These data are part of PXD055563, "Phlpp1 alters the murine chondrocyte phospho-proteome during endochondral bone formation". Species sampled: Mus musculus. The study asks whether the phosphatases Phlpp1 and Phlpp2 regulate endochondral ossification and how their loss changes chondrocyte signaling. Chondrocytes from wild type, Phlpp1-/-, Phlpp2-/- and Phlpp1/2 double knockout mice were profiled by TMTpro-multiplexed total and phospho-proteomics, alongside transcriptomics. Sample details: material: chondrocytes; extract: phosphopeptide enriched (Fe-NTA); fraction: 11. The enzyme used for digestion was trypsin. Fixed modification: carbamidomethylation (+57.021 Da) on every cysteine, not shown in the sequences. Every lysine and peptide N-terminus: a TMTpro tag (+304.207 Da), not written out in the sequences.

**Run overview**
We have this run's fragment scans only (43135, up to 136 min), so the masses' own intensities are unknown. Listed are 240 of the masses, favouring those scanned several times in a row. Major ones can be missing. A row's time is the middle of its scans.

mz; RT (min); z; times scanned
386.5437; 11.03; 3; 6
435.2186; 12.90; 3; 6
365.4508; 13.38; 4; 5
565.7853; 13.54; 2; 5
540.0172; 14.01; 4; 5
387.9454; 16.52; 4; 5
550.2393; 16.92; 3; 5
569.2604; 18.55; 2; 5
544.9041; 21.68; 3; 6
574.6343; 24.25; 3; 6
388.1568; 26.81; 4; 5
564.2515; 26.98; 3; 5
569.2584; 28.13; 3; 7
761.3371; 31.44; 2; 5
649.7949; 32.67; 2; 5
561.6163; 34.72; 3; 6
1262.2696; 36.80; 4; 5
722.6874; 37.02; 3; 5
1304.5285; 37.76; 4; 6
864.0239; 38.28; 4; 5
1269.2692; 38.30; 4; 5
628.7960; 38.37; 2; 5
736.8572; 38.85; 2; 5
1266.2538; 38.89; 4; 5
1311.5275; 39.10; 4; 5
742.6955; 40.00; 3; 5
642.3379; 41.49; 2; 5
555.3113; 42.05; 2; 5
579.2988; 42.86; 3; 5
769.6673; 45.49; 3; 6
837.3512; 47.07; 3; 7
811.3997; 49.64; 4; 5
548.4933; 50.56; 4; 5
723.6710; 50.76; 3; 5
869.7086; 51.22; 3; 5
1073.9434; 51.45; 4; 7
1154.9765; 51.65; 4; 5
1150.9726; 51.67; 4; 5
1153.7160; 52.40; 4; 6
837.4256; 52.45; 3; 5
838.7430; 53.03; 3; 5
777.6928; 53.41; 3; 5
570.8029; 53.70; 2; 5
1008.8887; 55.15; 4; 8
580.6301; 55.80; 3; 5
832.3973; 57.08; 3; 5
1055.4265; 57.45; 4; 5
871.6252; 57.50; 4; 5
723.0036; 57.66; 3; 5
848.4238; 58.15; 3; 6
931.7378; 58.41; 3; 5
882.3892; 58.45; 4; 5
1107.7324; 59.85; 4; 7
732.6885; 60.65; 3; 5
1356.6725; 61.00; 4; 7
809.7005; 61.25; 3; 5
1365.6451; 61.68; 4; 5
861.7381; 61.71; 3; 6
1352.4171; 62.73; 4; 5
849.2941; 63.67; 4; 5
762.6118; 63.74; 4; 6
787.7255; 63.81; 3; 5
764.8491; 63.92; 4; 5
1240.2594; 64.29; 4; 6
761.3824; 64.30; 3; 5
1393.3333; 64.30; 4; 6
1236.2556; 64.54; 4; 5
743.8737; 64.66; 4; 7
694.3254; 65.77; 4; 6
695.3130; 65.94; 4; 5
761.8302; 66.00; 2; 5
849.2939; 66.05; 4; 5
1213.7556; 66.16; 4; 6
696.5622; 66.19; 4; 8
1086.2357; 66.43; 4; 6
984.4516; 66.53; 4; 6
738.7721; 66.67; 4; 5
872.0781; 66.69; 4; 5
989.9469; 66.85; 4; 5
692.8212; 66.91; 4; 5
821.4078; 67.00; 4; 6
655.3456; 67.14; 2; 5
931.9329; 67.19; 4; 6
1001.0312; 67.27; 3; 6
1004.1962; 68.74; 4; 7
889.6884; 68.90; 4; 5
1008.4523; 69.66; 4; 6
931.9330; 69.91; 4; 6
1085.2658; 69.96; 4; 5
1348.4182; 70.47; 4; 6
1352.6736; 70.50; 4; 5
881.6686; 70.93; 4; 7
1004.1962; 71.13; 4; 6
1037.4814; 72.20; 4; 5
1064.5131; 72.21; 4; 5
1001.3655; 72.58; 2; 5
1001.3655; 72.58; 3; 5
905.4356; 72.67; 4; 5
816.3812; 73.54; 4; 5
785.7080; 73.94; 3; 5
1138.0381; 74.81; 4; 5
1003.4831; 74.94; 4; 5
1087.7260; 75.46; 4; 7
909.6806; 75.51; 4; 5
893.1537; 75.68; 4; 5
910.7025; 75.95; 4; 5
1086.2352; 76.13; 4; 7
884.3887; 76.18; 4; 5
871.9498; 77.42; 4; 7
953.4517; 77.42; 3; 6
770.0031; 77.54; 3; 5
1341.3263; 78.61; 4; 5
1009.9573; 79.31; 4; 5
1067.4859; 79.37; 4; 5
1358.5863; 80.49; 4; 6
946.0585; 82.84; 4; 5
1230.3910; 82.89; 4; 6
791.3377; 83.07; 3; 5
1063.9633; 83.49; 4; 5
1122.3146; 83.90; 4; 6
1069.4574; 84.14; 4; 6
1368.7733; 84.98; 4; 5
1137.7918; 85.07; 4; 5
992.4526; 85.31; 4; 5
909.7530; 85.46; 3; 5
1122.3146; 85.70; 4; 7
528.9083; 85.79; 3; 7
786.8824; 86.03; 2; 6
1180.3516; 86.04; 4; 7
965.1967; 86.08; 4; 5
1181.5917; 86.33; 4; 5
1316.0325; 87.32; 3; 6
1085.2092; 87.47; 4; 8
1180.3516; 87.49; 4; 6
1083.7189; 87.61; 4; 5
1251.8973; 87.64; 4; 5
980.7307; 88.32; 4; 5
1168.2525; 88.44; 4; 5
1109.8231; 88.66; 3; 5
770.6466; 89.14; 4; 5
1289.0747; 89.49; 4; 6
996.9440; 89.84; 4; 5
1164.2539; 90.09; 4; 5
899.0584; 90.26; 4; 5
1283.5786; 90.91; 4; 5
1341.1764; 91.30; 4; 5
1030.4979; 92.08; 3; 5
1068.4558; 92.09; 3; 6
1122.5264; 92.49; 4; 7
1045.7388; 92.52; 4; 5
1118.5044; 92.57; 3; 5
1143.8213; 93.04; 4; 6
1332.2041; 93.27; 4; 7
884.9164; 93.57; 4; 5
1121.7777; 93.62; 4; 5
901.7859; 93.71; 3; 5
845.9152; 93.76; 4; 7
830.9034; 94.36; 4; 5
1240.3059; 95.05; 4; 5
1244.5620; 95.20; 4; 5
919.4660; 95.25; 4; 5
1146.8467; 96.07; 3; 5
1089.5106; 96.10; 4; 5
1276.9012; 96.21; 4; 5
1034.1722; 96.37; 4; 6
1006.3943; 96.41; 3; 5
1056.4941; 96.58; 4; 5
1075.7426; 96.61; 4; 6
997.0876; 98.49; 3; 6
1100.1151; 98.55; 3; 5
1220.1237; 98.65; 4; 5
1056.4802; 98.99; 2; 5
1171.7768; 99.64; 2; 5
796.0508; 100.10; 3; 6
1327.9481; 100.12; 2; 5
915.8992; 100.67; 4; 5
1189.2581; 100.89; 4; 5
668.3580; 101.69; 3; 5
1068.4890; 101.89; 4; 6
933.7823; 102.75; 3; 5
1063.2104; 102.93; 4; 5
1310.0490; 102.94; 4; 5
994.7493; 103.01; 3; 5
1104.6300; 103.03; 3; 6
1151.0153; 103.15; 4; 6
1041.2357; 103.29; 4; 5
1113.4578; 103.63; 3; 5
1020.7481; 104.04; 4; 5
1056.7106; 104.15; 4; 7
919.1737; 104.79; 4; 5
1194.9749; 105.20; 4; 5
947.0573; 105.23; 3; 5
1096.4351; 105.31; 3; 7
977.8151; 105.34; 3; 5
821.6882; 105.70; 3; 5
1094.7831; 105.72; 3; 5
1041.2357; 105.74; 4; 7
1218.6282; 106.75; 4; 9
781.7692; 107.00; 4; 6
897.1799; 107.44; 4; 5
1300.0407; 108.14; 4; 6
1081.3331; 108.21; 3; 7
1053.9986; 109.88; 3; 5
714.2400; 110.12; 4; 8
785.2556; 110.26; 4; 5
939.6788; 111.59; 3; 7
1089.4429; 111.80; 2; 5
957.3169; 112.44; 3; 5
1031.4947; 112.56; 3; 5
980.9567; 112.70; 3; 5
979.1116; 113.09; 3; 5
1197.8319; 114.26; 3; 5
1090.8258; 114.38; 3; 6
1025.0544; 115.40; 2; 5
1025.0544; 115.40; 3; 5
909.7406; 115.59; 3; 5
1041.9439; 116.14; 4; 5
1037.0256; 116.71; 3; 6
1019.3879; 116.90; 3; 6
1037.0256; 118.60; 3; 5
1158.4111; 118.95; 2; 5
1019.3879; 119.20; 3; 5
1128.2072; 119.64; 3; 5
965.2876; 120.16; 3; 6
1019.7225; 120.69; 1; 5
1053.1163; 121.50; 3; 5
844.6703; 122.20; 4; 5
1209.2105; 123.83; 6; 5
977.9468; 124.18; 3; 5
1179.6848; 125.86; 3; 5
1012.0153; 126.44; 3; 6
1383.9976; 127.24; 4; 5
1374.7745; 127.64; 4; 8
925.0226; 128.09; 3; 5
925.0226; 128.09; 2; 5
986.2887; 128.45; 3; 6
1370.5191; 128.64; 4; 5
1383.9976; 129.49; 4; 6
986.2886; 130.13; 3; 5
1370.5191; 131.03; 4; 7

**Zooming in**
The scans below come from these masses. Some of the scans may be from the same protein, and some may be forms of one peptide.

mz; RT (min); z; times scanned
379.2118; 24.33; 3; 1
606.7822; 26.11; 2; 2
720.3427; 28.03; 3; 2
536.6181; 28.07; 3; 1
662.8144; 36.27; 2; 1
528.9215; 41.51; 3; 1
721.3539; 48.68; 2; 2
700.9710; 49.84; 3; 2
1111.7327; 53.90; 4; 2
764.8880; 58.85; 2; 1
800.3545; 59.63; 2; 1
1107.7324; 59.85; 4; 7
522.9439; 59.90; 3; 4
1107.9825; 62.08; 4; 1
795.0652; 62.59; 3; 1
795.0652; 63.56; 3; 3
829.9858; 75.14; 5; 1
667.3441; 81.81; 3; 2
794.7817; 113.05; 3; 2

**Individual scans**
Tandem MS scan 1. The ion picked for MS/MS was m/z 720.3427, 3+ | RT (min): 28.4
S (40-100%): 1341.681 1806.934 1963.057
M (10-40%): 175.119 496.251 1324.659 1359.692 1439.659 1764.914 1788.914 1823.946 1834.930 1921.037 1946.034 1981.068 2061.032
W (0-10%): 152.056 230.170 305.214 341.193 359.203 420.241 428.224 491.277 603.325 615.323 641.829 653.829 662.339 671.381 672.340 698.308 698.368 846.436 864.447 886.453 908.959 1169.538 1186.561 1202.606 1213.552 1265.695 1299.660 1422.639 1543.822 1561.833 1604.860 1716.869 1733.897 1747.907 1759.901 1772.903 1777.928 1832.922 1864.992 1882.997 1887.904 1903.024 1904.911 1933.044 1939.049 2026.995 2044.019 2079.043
Matched peaks:
ion	m/z
y1 +R	175.119
y3 +PS	359.203
b1 +D	420.241
b2 +A	491.277
y3-18	341.193
y4-98	428.224
y6-98	698.368
b7-98	1265.695
cleaved tag	305.214
Best match: DAS(ph)SGKENRS(ph)PSR (low) / DASS(ph)GKENRS(ph)PSR (very low)
From: Serine/threonine-protein kinase PRP4 homolog (Prp4k, Q61136)

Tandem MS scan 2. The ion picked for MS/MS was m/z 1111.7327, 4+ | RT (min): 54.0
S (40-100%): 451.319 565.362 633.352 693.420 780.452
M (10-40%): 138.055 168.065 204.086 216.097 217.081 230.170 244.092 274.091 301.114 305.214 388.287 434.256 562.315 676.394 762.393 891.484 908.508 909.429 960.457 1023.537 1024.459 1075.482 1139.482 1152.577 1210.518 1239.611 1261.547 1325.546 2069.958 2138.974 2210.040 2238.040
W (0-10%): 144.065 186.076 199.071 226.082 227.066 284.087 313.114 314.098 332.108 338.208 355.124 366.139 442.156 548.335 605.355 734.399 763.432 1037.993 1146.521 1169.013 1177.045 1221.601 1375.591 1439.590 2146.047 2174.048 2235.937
Matched peaks:
ion	m/z
y1 +K	451.319
y2 +N	565.362
y3 +Q	693.420
y4 +S	780.452
y5 +Q	908.508
y6 +D	1023.537
y7 +E	1152.577
y8 +S	1239.611
b1 +E	434.256
b2 +Q	562.315
b3 +A	633.352
b4 +E	762.393
b5 +M(ox)	909.429
b6 +D	1024.459
b7 +D	1139.482
b8 +A	1210.518
b9 +D	1325.546
b10 +N	1439.590
y2-17	548.335
y3-17	676.394
y4-17	763.432
y5-17	891.484
y8-18	1221.601
b6-64	960.457
b7-64	1075.482
b8-64	1146.521
b9-64	1261.547
b10-64	1375.591
b13-98	2069.958
a3	605.355
a4	734.399
internal SE-18	199.071
internal QS	216.097
internal SE	217.081
internal NE-18	226.082
internal NE	244.092
internal ADN	301.114
internal SED-18	314.098
internal SED	332.108
cleaved tag	305.214
Best match: EQAEM(ox)DDADNS(ph)EKS(ph)VNEENGEVSEDQSQNK (fairly high) / EQAEM(ox)DDADNSEKS(ph)VNEENGEVS(ph)EDQSQNK (very low) / EQAEM(ox)DDADNS(ph)EKSVNEENGEVS(ph)EDQSQNK (very low)
From: Serine/threonine-protein kinase PRP4 homolog (Prp4k, Q61136)

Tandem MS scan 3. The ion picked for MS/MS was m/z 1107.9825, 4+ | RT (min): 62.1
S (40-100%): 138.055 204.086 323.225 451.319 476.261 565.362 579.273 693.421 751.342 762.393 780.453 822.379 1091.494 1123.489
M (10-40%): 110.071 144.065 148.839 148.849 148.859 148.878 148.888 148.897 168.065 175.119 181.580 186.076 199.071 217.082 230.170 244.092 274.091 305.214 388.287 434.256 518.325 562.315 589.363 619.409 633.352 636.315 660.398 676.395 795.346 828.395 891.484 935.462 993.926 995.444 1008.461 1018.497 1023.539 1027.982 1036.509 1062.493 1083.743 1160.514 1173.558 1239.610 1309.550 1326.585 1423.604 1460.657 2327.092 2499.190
Matched peaks:
ion	m/z
y1 +K	451.319
y2 +N	565.362
y3 +Q	693.421
y4 +S	780.453
y6 +DQ	1023.539
y8 +SE	1239.610
b1 +E	434.256
b2 +Q	562.315
b3 +A	633.352
b4 +E	762.393
b6 +MD	1008.461
b7 +D	1123.489
b9 +AD	1309.550
b10 +N	1423.604
y3-17	676.395
y5-17	891.484
b15-98^2	1160.514
cleaved tag	305.214
Best match: EQAEMDDADNS(ph)EKS(ph)VNEENGEVSEDQSQNK isolated at M+1 (fairly high)
From: Serine/threonine-protein kinase PRP4 homolog (Prp4k, Q61136)

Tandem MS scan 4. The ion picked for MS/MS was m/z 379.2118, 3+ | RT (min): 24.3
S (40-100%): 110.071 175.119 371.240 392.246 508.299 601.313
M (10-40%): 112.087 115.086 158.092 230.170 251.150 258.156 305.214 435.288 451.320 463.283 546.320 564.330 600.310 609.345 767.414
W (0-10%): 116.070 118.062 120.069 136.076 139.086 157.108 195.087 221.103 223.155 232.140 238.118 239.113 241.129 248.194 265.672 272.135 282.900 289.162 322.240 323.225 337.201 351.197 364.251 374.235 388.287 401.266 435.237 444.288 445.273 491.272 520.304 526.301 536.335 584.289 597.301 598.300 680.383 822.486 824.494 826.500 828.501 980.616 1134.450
Matched peaks:
ion	m/z
y1 +R	175.119
y3 +LM(ox)	435.237
b1 +S	392.246
b2 +A	463.283
b3 +T	564.330
b4^2 +H	351.197
y1-18	157.108
y1-17	158.092
y2-64	258.156
y3-64	371.240
y4-64	508.299
y5-64	609.345
y6-64	680.383
b2-18	445.273
b3-18	546.320
a1	364.251
a2	435.288
a3	536.335
immonium H	110.071
immonium R-17	112.087
cleaved tag	305.214
Best match: SATHLM(ox)R (fairly high)
From: Annexin A8 (Anxa8, O35640)

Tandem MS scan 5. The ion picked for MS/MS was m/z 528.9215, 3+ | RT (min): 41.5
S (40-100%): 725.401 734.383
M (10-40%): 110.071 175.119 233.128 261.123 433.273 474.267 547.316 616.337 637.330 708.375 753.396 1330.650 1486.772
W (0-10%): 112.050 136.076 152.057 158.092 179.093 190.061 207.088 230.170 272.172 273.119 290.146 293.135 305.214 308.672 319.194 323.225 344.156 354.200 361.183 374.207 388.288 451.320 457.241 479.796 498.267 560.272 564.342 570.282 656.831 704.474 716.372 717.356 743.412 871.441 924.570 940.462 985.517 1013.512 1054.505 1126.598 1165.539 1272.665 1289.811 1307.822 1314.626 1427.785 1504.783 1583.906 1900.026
Matched peaks:
ion	m/z
y1 +R	175.119
y2 +D	290.146
y3 +A	361.183
y4 +L	474.267
y5 +Y	637.330
y6 +P	734.383
y7 +H	871.441
b1 +Q	433.273
b2 +N	547.316
y1-17	158.092
y2-17	273.119
y3-17	344.156
y4-17	457.241
y6-18	716.372
y6-17	717.356
y8-98	940.462
y9-98	1054.505
b3-98	616.337
b4-98	753.396
b6-98	1013.512
b7-98	1126.598
b9-98^2	656.831
internal PY-28	233.128
internal PY	261.123
internal PYL	374.207
internal PYLAD	560.272
immonium H	110.071
immonium Y	136.076
cleaved tag	305.214
Best match: QNS(ph)HPYLADR (high)
From: RNA-binding protein 7 (Rbm7, Q9CQT2)

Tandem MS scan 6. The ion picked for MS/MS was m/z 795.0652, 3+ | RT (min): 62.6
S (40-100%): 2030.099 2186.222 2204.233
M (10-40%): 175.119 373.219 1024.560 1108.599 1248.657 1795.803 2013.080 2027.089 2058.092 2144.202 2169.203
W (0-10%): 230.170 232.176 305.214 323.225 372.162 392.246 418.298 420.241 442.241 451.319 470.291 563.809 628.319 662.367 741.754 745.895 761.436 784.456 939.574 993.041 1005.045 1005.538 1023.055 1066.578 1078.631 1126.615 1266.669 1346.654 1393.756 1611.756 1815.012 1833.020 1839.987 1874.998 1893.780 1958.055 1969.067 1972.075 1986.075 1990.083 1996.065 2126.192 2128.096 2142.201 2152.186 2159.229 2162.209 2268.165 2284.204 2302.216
Matched peaks:
ion	m/z
y1 +R	175.119
y3 +PT	373.219
b1 +S	392.246
b3 +KD	939.574
b3^2	470.291
y4-98	442.241
y5-98	628.319
y9-98	1108.599
cleaved tag	305.214
Best match: SKDAS(ph)PINRWS(ph)PTR (fairly high)
From: Serine/threonine-protein kinase PRP4 homolog (Prp4k, Q61136)

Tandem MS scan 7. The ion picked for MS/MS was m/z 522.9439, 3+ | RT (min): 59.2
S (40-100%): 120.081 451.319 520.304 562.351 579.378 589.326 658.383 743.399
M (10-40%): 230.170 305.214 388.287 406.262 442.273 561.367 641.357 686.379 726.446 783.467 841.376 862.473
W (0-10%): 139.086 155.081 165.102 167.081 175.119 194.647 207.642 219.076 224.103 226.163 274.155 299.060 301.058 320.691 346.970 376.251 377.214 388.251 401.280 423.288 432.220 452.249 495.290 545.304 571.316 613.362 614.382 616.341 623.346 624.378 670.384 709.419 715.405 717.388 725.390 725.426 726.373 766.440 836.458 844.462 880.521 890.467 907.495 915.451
Matched peaks:
ion	m/z
y1 +K	451.319
y1^2	226.163
y2 +Q	579.378
y3 +F	726.446
y4 +G	783.467
y5 +P	880.521
b1 +T	406.262
b2 +N	520.304
b5 +S(ph)PG	841.376
y2-18	561.367
y2-17	562.351
y3-17	709.419
y4-17	766.440
b3-98	589.326
b4-98	686.379
b5-98	743.399
b6-98	890.467
internal PG	155.081
immonium F	120.081
cleaved tag	305.214
Best match: TNS(ph)PGFQK (high)
From: RNA-binding protein 26 (Rbm26, Q6NZN0)

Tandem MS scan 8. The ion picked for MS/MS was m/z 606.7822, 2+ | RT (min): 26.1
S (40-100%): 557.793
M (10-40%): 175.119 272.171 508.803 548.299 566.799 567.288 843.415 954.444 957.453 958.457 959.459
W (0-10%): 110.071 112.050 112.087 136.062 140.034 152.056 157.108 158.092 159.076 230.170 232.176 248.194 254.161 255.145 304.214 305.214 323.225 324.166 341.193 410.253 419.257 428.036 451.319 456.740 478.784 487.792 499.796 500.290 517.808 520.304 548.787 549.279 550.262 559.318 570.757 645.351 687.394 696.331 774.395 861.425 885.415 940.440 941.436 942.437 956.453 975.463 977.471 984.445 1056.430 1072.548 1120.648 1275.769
Matched peaks:
ion	m/z
y1 +R	175.119
y2 +P	272.171
b1 +N	419.257
b2 +E	548.299
b3 +P	645.351
b4 +E	774.395
y1-18	157.108
y1-17	158.092
y2-18	254.161
y2-17	255.145
y3-98	341.193
y5-98	567.288
y6-98	696.331
b5-98	843.415
a2	520.304
precursor-98^2	557.793
immonium R-17	112.087
cleaved tag	305.214
Best match: NEPES(ph)PR (high)
From: Pre-mRNA-splicing factor ATP-dependent RNA helicase PRP16 (Dhx38, Q80X98)

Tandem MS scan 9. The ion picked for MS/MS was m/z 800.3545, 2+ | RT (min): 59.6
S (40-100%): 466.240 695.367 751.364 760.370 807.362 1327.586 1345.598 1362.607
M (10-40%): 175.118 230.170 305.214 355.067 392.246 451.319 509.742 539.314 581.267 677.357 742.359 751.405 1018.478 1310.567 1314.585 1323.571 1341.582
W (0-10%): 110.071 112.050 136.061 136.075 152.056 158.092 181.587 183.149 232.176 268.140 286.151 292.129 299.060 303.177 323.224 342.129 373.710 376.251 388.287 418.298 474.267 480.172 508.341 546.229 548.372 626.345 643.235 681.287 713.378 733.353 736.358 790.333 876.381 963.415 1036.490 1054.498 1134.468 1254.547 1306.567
Matched peaks:
ion	m/z
y1 +R	175.118
y2 +Q	303.177
y3 +Y	466.240
y4 +D	581.267
y6 +PE	807.362
b1 +S	392.246
b2 +F	539.314
b3 +S	626.345
b7	1134.468
y1-17	158.092
y2-17	286.151
y6-17	790.333
y7-98	876.381
y8-98	963.415
b4-98	695.367
b7-98	1036.490
precursor-98^2	751.364
internal PED	342.129
immonium Y	136.075
cleaved tag	305.214
Best match: SFSS(ph)PEDYQR (high)
From: RNA-binding protein 7 (Rbm7, Q9CQT2)

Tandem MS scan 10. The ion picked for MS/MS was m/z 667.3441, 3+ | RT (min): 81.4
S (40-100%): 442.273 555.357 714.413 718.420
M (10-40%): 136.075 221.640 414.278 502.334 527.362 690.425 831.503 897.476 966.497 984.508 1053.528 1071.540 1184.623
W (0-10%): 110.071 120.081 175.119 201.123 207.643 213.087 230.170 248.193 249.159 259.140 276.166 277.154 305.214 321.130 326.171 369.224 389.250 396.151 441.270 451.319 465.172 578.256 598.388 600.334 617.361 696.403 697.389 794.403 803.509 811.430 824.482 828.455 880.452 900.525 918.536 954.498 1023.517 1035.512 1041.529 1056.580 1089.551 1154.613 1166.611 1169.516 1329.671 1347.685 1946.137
Matched peaks:
ion	m/z
y1 +R	175.119
y2 +T	276.166
y3 +I	389.250
y4 +L	502.334
y5 +D	617.361
y6 +P	714.413
y7 +N	828.455
y10 +SSS(ph)	1169.516
b1 +H	442.273
b1^2	221.640
b2 +L	555.357
b3 +Y	718.420
b4 +I	831.503
b5 +S	918.536
y2-17	259.140
y5-17	600.334
y6-18	696.403
y6-17	697.389
y7-17	811.430
y8-98	897.476
y9-98	984.508
y10-98	1071.540
y11-98	1184.623
y12-98	1347.685
b5-18	900.525
a1	414.278
a2	527.362
a3	690.425
a4	803.509
internal IS	201.123
internal PD	213.087
internal LY-28	249.159
internal LY	277.154
internal PDL	326.171
immonium H	110.071
immonium Y	136.075
cleaved tag	305.214
Best match: HLYISSS(ph)NPDLITR (fairly high) / HLYISS(ph)SNPDLITR (very low)
From: Tyrosine-protein phosphatase non-receptor type 21 (Ptpn21, Q62136)

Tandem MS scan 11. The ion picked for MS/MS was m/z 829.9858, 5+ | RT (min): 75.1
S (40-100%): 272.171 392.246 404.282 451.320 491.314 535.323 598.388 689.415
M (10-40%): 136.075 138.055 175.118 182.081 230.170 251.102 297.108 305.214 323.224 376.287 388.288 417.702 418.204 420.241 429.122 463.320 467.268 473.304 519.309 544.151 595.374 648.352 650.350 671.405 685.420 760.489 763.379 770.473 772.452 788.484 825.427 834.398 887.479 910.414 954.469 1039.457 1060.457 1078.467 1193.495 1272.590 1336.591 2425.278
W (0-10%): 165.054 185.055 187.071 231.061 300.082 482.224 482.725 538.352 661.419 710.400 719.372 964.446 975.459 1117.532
Matched peaks:
ion	m/z
y1 +R	175.118
y2 +P	272.171
b1 +S	392.246
cleaved tag	305.214
Best match: SLSDATMLIDSSEEDEDLEEDSSREQ(deam)AISAVSEPR (very low) / SLSDATMLIDSSEEDEDLEEDSSREQAISAVSEPR isolated at M+1 (very low) / SVPCIYSM(ox)FCTIQPNSSDDSTEGHTSASAEDK (very low)
From: Tyrosine-protein phosphatase non-receptor type 21 (Ptpn21, Q62136), if the peptide is right

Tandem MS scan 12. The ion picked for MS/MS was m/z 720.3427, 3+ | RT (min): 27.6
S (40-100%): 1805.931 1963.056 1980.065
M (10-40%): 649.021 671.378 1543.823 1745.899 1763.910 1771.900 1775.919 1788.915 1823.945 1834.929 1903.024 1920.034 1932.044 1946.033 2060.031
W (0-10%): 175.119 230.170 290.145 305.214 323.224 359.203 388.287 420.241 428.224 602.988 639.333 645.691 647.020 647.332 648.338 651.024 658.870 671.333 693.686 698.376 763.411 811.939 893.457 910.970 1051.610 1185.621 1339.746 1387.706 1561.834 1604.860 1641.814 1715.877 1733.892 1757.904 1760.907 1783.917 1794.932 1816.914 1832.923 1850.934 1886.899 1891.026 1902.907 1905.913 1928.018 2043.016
Matched peaks:
ion	m/z
y1 +R	175.119
y3 +PS	359.203
b1 +D	420.241
y4-98	428.224
y6-98	698.376
y9-98^2	658.870
y12-98	1641.814
b4-98	647.332
b12-98	1886.899
cleaved tag	305.214
Best match: DAS(ph)SGKENRS(ph)PSR (low) / DASS(ph)GKENRS(ph)PSR (very low)
From: Serine/threonine-protein kinase PRP4 homolog (Prp4k, Q61136)

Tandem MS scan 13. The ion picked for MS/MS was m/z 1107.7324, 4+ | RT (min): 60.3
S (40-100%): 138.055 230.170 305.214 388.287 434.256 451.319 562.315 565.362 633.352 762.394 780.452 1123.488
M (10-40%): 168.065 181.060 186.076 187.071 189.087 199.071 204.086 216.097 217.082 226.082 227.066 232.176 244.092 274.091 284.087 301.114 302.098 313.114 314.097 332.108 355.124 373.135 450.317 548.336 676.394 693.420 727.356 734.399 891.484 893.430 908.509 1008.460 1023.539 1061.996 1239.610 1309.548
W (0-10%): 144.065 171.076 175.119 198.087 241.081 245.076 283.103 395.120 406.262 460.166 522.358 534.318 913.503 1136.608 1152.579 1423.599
Against scan 2, the neutral mass is about 16.00 Da lighter. Recurring here: that scan's y1, y2, y3, y4, y5, y6, y7 and y8. Shifted by that mass: that scan's b5 to 893.430, b6 to 1008.460, b7 to 1123.488, b9 to 1309.548, b10 to 1423.599.
Matched peaks:
ion	m/z
y1 +K	451.319
y2 +N	565.362
y3 +Q	693.420
y4 +S	780.452
y5 +Q	908.509
y6 +D	1023.539
y7 +E	1152.579
y8 +S	1239.610
b1 +E	434.256
b2 +Q	562.315
b3 +A	633.352
b4 +E	762.394
b5 +M	893.430
b6 +D	1008.460
b7 +D	1123.488
b9 +AD	1309.548
b10 +N	1423.599
y2-17	548.336
y3-17	676.394
y5-17	891.484
a1	406.262
a2	534.318
a4	734.399
internal DA	187.071
internal SE-28	189.087
internal QS-18	198.087
internal SE-18	199.071
internal QS	216.097
internal SE	217.082
internal NE-18	226.082
internal ED-18	227.066
internal NE	244.092
internal ED	245.076
internal ADN	301.114
internal DDA	302.098
internal SED-18	314.097
internal SED	332.108
internal NEE-18	355.124
internal NEE	373.135
internal SEDQ	460.166
cleaved tag	305.214
Best match: EQAEMDDADNS(ph)EKS(ph)VNEENGEVSEDQSQNK (fairly high)
From: Serine/threonine-protein kinase PRP4 homolog (Prp4k, Q61136)

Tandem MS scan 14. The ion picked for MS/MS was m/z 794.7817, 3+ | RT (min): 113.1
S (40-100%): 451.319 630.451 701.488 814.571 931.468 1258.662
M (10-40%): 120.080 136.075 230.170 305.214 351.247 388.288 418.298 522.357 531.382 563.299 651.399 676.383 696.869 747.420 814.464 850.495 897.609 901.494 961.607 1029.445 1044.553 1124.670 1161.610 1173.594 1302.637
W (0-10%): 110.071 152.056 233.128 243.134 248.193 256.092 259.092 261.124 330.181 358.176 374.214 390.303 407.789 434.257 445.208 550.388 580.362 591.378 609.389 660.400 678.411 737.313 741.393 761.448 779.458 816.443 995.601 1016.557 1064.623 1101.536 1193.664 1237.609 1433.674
Matched peaks:
ion	m/z
y1 +K	451.319
y2 +A	522.357
y3 +E	651.399
y4 +Y	814.464
y5 +S	901.494
y7 +PY	1161.610
y8 +P	1258.662
b1 +L	418.298
b2 +I	531.382
b3 +V	630.451
b4 +A	701.488
b5 +L	814.571
b6 +M(ox)	961.607
b7 +Y	1124.670
b6-64	897.609
a1	390.303
internal YP-28	233.128
internal YP	261.124
internal YPP	358.176
internal PPYS	445.208
internal PPYSYE	737.313
immonium Y	136.075
cleaved tag	305.214
Best match: LIVALM(ox)YPPYSYEAK (high)
From: Annexin A8 (Anxa8, O35640)

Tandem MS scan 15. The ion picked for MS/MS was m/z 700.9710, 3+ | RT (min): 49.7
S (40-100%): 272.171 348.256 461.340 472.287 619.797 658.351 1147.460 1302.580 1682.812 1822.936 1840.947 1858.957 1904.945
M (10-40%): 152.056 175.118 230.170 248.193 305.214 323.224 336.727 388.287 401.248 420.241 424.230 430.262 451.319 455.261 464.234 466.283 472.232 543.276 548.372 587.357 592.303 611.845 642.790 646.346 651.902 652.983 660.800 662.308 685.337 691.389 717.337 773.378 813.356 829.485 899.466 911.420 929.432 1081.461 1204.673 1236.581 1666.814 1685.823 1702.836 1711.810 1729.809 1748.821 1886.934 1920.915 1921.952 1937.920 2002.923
Matched peaks:
ion	m/z
y1 +R	175.118
y4 +PLS	472.287
y6 +GE	658.351
y7 +D	773.378
b3 +RGS(ph)	685.337
b5^2 +LE	464.234
y4-17	455.261
y9-98	929.432
b3-98	587.357
b5-98	829.485
cleaved tag	305.214
Best match: RGS(ph)LEM(ox)SS(ph)DGEPLSR (medium) / RGS(ph)LEM(ox)S(ph)SDGEPLSR (very low)
From: Zinc finger protein AEBP2 (Aebp2, Q9Z248)

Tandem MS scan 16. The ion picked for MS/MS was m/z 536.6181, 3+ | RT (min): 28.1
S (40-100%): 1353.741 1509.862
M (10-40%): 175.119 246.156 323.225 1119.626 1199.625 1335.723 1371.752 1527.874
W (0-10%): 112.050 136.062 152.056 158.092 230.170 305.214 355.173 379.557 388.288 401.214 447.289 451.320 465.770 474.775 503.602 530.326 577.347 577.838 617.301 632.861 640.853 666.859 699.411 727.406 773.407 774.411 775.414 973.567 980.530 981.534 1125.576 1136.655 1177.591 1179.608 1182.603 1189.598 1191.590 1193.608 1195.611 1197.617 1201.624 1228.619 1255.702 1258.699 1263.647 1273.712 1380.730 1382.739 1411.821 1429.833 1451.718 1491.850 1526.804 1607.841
Matched peaks:
ion	m/z
y1 +R	175.119
y2 +A	246.156
y5 +QDQ	617.301
b4	1119.626
y1-17	158.092
b3-98^2	447.289
b5-98	1136.655
b6-98^2	632.861
precursor	1607.841
cleaved tag	305.214
Best match: SKS(ph)QDQAR (low) / S(ph)KSQDQAR (very low)
From: Serine/threonine-protein kinase PRP4 homolog (Prp4k, Q61136)

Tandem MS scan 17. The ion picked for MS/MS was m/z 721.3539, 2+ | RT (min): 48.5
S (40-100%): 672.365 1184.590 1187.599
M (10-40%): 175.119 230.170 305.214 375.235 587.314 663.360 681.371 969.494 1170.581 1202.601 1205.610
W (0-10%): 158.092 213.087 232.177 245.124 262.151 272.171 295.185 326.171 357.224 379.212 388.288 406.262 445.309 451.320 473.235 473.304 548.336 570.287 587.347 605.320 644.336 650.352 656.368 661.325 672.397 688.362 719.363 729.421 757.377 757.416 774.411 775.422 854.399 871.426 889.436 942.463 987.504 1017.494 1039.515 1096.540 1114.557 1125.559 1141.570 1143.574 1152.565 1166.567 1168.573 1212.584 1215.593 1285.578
Matched peaks:
ion	m/z
y1 +R	175.119
y2 +S	262.151
y3 +L	375.235
y5 +PD	587.314
y6 +T	688.362
b2 +PA	473.304
b3 +N	587.347
y1-17	158.092
y2-17	245.124
y3-18	357.224
y4-17	473.235
y5-17	570.287
y7-98	757.377
y8-98	871.426
y9-98	942.463
b4-98	656.368
b5-98	757.416
b7-98	969.494
a2	445.309
precursor-98^2	672.365
internal PDL	326.171
cleaved tag	305.214
Best match: PANS(ph)TPDLSR (high)
From: Tyrosine-protein phosphatase non-receptor type 21 (Ptpn21, Q62136)

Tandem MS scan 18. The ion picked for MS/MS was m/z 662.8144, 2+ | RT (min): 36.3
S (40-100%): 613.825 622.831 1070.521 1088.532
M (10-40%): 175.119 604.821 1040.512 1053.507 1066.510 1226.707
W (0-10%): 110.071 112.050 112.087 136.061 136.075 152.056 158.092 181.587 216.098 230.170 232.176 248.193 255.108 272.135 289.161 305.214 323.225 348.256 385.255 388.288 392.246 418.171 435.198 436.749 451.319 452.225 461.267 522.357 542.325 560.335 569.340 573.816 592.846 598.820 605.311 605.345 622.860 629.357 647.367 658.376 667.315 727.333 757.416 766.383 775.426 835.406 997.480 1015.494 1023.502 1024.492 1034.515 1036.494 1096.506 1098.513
Matched peaks:
ion	m/z
y1 +R	175.119
y2 +N	289.161
y3 +Y	452.225
y5 +SQ	667.315
y6 +V	766.383
b1 +S	392.246
y1-17	158.092
y2-17	272.135
y3-17	435.198
y7-98	835.406
b2-98	461.267
b3-98	560.335
b4-98	647.367
b4-18	727.333
b5-98	775.426
precursor-98^2	613.825
immonium R-17	112.087
immonium Y	136.075
cleaved tag	305.214
Best match: SS(ph)VSQYNR (high)
From: Dedicator of cytokinesis protein 11 (Dock11, A2AF47)

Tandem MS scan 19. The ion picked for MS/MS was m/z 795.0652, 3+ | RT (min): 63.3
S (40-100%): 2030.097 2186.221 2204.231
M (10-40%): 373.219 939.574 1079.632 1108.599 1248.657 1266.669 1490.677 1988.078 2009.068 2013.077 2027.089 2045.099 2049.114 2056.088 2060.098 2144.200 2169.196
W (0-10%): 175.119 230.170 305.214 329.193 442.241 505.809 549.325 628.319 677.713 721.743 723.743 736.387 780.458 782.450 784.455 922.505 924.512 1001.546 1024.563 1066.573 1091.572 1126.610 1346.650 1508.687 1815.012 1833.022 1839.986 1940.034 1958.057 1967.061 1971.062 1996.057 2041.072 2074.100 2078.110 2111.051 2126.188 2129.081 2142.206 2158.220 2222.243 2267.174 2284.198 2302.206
The same precursor as scan 6. The peaks in common include scan 6's b3, y1 and y3.
Matched peaks:
ion	m/z
y1 +R	175.119
y3 +PT	373.219
b3 +SKD	939.574
b4^2 +A	505.809
y4-98	442.241
y5-98	628.319
y9-98	1108.599
b5-98	1079.632
b9-98^2	780.458
cleaved tag	305.214
Best match: SKDAS(ph)PINRWS(ph)PTR (fairly high)
From: Serine/threonine-protein kinase PRP4 homolog (Prp4k, Q61136)

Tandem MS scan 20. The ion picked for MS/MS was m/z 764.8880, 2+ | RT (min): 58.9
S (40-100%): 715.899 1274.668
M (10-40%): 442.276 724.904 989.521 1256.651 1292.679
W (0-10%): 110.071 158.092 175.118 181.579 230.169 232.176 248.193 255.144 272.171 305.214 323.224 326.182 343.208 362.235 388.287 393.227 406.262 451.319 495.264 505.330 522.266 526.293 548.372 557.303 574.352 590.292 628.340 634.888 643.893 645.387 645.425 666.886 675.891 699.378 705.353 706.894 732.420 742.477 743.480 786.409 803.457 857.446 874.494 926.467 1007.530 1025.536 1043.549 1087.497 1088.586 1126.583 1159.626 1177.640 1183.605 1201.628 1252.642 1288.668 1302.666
Matched peaks:
ion	m/z
y1 +R	175.118
y2 +P	272.171
y3 +A	343.208
y4 +V	442.276
y5 +D	557.303
y6 +A	628.340
y7 +A	699.378
y8 +S	786.409
y9 +A	857.446
b1 +T	406.262
b2 +V	505.330
b8	1087.497
y1-17	158.092
y2-17	255.144
y3-17	326.182
y10-98	926.467
y11-98	1025.536
b3-98	574.352
b4-98	645.387
b5-98	732.420
b6-98	803.457
b7-98	874.494
b8-98	989.521
b9-98	1088.586
b10-98	1159.626
precursor-98^2	715.899
cleaved tag	305.214
Best match: TVS(ph)ASAADVAPR (high)
From: Tyrosine-protein phosphatase non-receptor type 21 (Ptpn21, Q62136)

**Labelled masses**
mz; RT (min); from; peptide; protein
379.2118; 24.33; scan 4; SATHLM(ox)R; Anxa8
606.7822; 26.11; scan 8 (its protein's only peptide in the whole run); NEPES(ph)PR; Dhx38 (rests on one peptide)
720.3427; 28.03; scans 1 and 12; DAS(ph)SGKENRS(ph)PSR (site uncertain); Prp4k
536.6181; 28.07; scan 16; SKS(ph)QDQAR (site uncertain); Prp4k
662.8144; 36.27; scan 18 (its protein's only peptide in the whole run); SS(ph)VSQYNR; Dock11 (rests on one peptide)
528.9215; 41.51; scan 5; QNS(ph)HPYLADR; Rbm7
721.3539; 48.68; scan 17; PANS(ph)TPDLSR; Ptpn21
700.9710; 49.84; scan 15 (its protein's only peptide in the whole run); RGS(ph)LEM(ox)SS(ph)DGEPLSR (site uncertain); Aebp2 (rests on one peptide)
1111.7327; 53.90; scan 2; EQAEM(ox)DDADNS(ph)EKS(ph)VNEENGEVSEDQSQNK (site uncertain); Prp4k
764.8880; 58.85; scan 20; TVS(ph)ASAADVAPR; Ptpn21
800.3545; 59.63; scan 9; SFSS(ph)PEDYQR; Rbm7
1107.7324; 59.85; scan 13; EQAEMDDADNS(ph)EKS(ph)VNEENGEVSEDQSQNK; Prp4k
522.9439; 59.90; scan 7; TNS(ph)PGFQK; Rbm26
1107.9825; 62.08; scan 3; EQAEMDDADNS(ph)EKS(ph)VNEENGEVSEDQSQNK isolated at M+1; Prp4k
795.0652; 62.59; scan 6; SKDAS(ph)PINRWS(ph)PTR; Prp4k
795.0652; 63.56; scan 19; SKDAS(ph)PINRWS(ph)PTR; Prp4k
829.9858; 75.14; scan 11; SLSDATMLIDSSEEDEDLEEDSSREQ(deam)AISAVSEPR (only a guess); Ptpn21, if the peptide is right
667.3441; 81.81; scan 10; HLYISSS(ph)NPDLITR (site uncertain); Ptpn21
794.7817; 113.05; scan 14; LIVALM(ox)YPPYSYEAK; Anxa8

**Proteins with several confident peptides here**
- Scans 1, 2, 3, 6, 12, 13, 16 and 19: 4 peptides of Serine/threonine-protein kinase PRP4 homolog (Prp4k, Q61136). These scans cover residues 11-40, 231-238, 332-344 and 427-440 of its 1007 residues.
- Scans 4 and 14: 2 peptides of Annexin A8 (Anxa8, O35640). These scans cover residues 86-100 and 209-215 of its 327 residues.
- Scans 5 and 9: 2 peptides of RNA-binding protein 7 (Rbm7, Q9CQT2). These scans cover residues 134-143 and 201-210 of its 265 residues.
- Scans 10, 17 and 20: 3 peptides of Tyrosine-protein phosphatase non-receptor type 21 (Ptpn21, Q62136). These scans cover residues 574-597 and 656-667 of its 1176 residues. Scan 11 may belong here too.